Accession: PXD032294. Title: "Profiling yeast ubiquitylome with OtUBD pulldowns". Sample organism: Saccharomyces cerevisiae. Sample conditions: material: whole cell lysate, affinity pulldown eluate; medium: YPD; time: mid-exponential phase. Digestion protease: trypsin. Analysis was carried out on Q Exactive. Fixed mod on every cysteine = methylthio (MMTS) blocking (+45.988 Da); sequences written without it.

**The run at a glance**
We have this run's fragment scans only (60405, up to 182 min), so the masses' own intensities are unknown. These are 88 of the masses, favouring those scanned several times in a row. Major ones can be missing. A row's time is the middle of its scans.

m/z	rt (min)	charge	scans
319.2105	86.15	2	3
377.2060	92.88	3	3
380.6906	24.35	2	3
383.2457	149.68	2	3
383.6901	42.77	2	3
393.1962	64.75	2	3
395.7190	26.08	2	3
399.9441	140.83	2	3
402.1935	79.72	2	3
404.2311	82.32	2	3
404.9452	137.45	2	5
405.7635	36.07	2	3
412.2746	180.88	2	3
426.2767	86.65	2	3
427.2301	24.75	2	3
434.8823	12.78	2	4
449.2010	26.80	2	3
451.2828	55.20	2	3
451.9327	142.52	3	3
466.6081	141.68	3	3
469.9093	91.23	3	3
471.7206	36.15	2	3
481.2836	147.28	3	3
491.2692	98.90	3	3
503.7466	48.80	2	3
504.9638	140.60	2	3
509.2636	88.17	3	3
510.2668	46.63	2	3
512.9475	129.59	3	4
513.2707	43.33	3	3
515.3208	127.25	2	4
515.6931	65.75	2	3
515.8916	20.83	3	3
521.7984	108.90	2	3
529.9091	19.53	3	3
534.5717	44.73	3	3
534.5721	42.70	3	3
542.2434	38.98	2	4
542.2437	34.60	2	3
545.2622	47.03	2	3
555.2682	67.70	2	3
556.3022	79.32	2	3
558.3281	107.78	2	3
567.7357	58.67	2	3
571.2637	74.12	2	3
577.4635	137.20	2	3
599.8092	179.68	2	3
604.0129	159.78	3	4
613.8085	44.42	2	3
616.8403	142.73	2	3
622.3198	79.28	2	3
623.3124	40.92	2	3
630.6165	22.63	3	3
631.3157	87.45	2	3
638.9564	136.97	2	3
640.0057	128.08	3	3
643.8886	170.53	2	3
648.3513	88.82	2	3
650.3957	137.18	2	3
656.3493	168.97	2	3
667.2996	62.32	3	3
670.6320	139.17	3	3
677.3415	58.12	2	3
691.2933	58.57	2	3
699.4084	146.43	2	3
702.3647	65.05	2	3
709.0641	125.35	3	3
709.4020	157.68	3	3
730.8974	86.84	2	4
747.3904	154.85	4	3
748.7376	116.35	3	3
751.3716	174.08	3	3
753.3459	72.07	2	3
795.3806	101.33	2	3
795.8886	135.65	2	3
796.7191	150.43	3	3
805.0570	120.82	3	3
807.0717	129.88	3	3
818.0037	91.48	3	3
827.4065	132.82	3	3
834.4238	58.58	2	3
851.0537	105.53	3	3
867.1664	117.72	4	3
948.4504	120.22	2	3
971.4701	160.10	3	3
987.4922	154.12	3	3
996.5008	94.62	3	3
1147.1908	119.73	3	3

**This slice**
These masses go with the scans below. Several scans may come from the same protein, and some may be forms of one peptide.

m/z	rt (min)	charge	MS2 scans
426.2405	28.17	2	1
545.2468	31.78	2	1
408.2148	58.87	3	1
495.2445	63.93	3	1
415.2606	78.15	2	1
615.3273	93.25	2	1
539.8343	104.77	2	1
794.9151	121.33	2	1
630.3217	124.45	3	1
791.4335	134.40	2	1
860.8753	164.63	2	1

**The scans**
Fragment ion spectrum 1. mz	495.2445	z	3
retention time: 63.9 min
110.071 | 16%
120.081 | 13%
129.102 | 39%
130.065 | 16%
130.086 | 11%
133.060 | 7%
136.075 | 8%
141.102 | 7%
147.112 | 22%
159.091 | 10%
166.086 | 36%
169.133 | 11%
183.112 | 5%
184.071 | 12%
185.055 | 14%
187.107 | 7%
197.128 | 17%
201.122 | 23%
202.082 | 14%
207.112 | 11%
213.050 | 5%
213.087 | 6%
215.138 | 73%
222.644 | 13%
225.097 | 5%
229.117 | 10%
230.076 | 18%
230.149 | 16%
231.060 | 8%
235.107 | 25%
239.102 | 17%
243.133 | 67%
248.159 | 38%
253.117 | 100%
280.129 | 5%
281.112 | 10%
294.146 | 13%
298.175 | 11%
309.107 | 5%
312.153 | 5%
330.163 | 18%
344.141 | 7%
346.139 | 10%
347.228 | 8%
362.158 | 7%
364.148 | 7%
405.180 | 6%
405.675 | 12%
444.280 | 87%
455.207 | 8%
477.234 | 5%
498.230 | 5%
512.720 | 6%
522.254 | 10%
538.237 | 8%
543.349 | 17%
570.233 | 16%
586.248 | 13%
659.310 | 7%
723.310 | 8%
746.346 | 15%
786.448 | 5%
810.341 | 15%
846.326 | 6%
Ranking: not identified

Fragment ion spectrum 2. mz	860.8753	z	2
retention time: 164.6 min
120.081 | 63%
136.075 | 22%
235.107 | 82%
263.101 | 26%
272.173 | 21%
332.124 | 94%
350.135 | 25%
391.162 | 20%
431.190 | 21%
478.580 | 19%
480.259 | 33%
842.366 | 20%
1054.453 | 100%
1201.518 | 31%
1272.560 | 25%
Ranking: {"DFSVAFPDNCVWFK": 0.99}
Peak labels: 120.081: Imm-F | 235.107: a2 | 263.101: b2 | 332.124: b3-H2O | 350.135: b3 | 431.190: b4-H2O | 480.259: y3 | 842.366: y6 | 1054.453: y8 | 1201.518: y9 | 1272.560: y10

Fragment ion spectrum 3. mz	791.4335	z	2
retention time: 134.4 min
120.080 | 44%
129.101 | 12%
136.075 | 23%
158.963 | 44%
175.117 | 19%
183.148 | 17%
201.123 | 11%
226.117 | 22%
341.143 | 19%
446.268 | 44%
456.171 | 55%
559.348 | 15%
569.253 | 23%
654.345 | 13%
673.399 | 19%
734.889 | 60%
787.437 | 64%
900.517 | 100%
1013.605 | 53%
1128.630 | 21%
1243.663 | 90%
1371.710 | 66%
Ranking: {"LPQDDILNNIGTLR": 0.99}
Peak labels: 175.117: y1 | 183.148: a2 | 226.117: internal PQ | 341.143: internal PQD | 446.268: y4 | 456.171: internal PQDD | 559.348: y5 | 569.253: b5 | 673.399: y6 | 734.889: y13++ | 787.437: y7 | 900.517: y8 | 1013.605: y9 | 1128.630: y10 | 1243.663: y11 | 1371.710: y12

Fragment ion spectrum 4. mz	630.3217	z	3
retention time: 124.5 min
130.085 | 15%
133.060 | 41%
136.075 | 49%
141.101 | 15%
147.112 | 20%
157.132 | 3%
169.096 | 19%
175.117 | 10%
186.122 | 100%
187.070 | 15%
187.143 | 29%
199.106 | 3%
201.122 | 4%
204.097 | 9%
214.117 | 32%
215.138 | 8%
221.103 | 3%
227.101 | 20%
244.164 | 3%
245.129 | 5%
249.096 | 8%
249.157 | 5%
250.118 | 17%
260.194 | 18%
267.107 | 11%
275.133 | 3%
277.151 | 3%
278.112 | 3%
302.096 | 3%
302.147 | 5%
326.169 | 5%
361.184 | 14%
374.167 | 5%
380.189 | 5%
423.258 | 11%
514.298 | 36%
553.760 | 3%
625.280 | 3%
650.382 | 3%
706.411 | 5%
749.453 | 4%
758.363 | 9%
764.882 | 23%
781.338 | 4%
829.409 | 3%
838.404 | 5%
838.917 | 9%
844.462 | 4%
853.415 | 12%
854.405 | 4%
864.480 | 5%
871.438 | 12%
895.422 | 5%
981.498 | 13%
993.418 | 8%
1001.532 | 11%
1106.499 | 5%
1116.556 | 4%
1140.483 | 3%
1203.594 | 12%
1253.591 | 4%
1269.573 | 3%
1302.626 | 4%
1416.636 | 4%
Ranking: {"NVFPEVSDHDVNIYLK": 0.99}
Peak labels: 130.085: y1-NH3 | 136.075: Imm-Y | 147.112: y1 | 186.122: a2 | 199.106: internal PE-CO | 214.117: b2 | 227.101: internal PE | 245.129: internal FP | 249.157: internal IY-CO | 260.194: y2 | 277.151: internal IY | 326.169: internal PEV | 361.184: b3 | 374.167: internal FPE | 423.258: y3 | 650.382: y5 | 749.453: y6 | 764.882: y13++ | 829.409: y14-H2O++ | 838.404: y14++ | 864.480: y7 | 1001.532: y8 | 1116.556: y9 | 1140.483: b10 | 1203.594: y10

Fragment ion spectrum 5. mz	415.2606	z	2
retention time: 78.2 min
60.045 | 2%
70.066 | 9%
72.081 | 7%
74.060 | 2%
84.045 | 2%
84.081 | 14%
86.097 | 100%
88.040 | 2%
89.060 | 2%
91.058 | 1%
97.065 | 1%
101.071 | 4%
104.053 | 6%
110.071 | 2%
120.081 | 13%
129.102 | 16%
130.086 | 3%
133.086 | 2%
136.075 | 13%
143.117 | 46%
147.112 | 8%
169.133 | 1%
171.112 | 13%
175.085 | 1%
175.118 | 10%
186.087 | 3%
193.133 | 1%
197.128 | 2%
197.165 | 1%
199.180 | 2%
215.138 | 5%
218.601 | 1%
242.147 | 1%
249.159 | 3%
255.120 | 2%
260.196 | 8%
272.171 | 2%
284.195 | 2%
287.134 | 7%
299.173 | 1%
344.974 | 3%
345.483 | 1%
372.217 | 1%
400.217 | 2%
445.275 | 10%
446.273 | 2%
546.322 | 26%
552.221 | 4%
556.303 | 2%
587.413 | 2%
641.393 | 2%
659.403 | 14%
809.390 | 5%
Ranking: {"GLLTGQLK": 0.99}
Peak labels: 74.060: Imm-T | 84.045: Imm-Q-NH3 | 84.081: Imm-K-NH3 | 86.097: Imm-L/I | 101.071: Imm-Q | 129.102: y1-H2O | 130.086: y1-NH3 | 143.117: a2 | 147.112: y1 | 171.112: b2 | 186.087: internal GQ | 197.128: internal LT-H2O | 215.138: internal LT | 242.147: internal QL | 260.196: y2 | 284.195: b3 | 287.134: internal TGQ | 400.217: internal LTGQ | 445.275: y4 | 546.322: y5 | 641.393: y6-H2O | 659.403: y6

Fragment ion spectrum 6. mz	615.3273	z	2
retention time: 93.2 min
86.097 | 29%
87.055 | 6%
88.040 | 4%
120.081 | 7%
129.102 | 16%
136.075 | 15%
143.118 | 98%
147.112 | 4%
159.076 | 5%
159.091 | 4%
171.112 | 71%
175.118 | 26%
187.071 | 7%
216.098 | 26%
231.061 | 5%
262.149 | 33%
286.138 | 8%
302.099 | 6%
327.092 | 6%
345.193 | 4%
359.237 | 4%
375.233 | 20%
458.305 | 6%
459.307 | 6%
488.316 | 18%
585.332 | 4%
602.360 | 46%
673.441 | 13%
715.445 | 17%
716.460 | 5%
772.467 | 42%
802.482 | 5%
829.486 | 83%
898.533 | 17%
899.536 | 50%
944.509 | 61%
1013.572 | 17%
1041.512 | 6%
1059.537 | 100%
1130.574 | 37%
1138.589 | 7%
Ranking: {"VADDGGLNLISR": 0.99}
Peak labels: 86.097: Imm-L/I | 87.055: Imm-N | 88.040: Imm-D | 143.118: a2 | 159.076: internal AD-CO | 171.112: b2 | 175.118: y1 | 187.071: internal AD | 231.061: internal DD | 262.149: y2 | 286.138: b3 | 302.099: internal ADD | 375.233: y3 | 488.316: y4 | 585.332: y5-NH3 | 602.360: y5 | 715.445: y6 | 772.467: y7 | 829.486: y8 | 944.509: y9 | 1059.537: y10 | 1130.574: y11

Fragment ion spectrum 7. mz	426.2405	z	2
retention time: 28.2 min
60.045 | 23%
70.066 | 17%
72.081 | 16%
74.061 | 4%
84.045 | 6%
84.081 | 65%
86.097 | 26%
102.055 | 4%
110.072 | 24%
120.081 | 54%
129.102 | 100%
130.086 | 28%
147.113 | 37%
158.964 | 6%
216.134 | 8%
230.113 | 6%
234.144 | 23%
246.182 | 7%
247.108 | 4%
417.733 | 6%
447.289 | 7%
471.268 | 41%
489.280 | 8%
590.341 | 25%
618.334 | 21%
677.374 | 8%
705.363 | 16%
Ranking: {"RVTNFSK": 0.60, "anything else": 0.40}
Peak labels: 60.045: Imm-S | 72.081: Imm-V | 74.061: Imm-T | 84.081: Imm-K-NH3 | 120.081: Imm-F | 129.102: y1-H2O | 130.086: y1-NH3 | 147.113: y1 | 216.134: y2-H2O | 234.144: y2 | 417.733: prec-NH3++ | 471.268: b4 | 590.341: a5 | 618.334: b5 | 677.374: a6 | 705.363: b6

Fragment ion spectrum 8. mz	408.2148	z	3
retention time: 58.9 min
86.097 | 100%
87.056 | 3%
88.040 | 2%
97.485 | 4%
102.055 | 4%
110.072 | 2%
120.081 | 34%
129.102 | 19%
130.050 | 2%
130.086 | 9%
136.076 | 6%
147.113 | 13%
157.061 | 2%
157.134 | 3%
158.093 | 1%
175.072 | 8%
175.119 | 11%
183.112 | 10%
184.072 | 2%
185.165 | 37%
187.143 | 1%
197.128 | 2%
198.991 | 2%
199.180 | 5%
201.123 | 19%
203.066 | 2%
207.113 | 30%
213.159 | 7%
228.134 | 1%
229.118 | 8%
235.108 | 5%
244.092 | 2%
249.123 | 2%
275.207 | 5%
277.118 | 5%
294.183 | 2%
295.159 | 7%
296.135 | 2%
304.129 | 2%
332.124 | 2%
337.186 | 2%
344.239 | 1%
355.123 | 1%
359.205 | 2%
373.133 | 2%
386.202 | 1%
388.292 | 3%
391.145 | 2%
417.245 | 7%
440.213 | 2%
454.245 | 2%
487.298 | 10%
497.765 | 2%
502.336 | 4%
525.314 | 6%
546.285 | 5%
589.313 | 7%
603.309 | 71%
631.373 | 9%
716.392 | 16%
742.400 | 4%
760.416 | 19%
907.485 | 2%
Ranking: {"LDSFEENIKK": 0.99}
Peak labels: 86.097: Imm-L/I | 87.056: Imm-N | 88.040: Imm-D | 102.055: Imm-E | 120.081: Imm-F | 129.102: y1-H2O | 130.086: y1-NH3 | 147.113: y1 | 175.072: internal DS-CO | 201.123: a2 | 203.066: internal DS | 207.113: internal SF-CO | 228.134: internal NI | 229.118: b2 | 235.108: internal SF | 244.092: internal EN | 249.123: internal FE-CO | 275.207: y2 | 277.118: internal FE | 355.123: internal EEN-H2O | 373.133: internal EEN | 388.292: y3 | 454.245: y7++ | 497.765: y8++ | 502.336: y4 | 631.373: y5 | 742.400: y6-H2O | 760.416: y6 | 907.485: y7

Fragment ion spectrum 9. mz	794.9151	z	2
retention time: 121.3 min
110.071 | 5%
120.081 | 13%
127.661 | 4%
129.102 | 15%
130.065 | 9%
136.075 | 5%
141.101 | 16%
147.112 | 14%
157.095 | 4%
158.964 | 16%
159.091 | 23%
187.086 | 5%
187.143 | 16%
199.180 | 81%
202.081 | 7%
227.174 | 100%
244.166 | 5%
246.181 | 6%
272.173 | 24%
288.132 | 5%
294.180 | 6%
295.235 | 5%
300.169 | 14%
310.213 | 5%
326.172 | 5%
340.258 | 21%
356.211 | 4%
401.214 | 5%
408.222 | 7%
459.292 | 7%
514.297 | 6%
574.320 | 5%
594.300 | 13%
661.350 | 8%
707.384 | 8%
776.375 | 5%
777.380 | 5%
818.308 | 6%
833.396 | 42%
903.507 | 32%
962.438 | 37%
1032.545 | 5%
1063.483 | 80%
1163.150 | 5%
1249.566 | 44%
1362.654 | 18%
Ranking: {"LILWTEGDSDNVVK": 0.99}
Peak labels: 129.102: y1-H2O | 147.112: y1 | 159.091: Imm-W | 199.180: a2 | 227.174: b2 | 246.181: y2 | 272.173: internal LW-CO | 288.132: internal WT | 300.169: internal LW | 340.258: b3 | 401.214: internal LWT | 459.292: y4 | 574.320: y5 | 661.350: y6 | 776.375: y7 | 833.396: y8 | 962.438: y9 | 1063.483: y10 | 1249.566: y11 | 1362.654: y12

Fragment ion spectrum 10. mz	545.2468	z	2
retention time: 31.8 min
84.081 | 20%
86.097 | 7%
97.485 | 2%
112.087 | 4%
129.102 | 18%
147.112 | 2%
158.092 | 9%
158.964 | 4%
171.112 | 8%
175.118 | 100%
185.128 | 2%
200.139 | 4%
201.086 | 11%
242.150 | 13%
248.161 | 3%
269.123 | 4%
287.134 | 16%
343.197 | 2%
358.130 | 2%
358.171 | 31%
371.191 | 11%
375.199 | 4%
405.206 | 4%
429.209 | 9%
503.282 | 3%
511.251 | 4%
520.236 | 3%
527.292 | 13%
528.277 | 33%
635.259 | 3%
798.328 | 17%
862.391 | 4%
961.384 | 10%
Ranking: {"KYYDDTER": 0.99}
Peak labels: 84.081: Imm-K-NH3 | 112.087: Imm-R-NH3 | 158.092: y1-NH3 | 175.118: y1 | 287.134: y2-NH3 | 405.206: y3 | 520.236: y4 | 635.259: y5 | 798.328: y6 | 961.384: y7

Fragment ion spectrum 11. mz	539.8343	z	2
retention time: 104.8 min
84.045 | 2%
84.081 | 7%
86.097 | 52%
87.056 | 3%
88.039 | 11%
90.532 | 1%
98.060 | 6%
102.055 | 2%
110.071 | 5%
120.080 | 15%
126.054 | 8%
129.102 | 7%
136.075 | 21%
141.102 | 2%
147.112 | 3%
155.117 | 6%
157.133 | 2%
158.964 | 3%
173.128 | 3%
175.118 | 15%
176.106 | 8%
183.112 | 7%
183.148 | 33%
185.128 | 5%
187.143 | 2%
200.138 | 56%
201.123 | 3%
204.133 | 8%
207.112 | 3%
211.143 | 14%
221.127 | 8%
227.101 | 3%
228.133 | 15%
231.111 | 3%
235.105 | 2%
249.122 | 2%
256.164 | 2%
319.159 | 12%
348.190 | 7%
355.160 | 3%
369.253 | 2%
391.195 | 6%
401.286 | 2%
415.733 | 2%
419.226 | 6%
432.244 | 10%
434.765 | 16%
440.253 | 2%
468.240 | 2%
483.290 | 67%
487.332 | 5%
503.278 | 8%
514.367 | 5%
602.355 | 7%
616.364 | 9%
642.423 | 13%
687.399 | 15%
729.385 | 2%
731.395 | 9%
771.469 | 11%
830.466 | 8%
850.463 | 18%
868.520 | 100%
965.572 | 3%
Ranking: {"LPPEQILLR": 0.99}
Peak labels: 84.045: Imm-E-H2O | 86.097: Imm-L/I | 102.055: Imm-E | 175.118: y1 | 183.148: a2 | 211.143: b2 | 227.101: internal PE | 355.160: internal PEQ | 401.286: y3 | 419.226: b4-H2O | 434.765: y7++ | 468.240: internal PEQI | 483.290: y8++ | 514.367: y4 | 642.423: y5 | 771.469: y6 | 868.520: y7 | 965.572: y8
Looks chimeric with: NLYALAIDGK, 2+, precursor 539.30. Ions: 147.112: y1 | 204.133: y2 | 228.133: b2 | 319.159: y3 | 391.195: b3 | 432.244: y4 | 503.278: y5 | 616.364: y6 | 687.399: y7 | 850.463: y8

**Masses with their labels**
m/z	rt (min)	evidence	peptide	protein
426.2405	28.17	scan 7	RVTNFSK (uncertain)	SAC6, if the peptide is right
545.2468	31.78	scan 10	KYYDDTER	URB1
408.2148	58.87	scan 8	LDSFEENIKK	URB1
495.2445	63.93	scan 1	not assigned	-
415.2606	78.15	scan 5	GLLTGQLK	YPR127W
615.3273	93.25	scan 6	VADDGGLNLISR	URB1
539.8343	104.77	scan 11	LPPEQILLR	SAC6
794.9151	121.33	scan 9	LILWTEGDSDNVVK	URB1
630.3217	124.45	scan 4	NVFPEVSDHDVNIYLK	URB1
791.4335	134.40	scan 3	LPQDDILNNIGTLR	URB1
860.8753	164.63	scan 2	DFSVAFPDNCVWFK	URB1

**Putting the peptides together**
- Scans 2, 3, 4, 6, 8, 9 and 10: 7 peptides of Nucleolar pre-ribosomal-associated protein 1 (URB1, P34241). These scans cover residues 297-310, 727-752, 1406-1413, 1668-1679, 1697-1710 and 1747-1760 of its 1764 residues.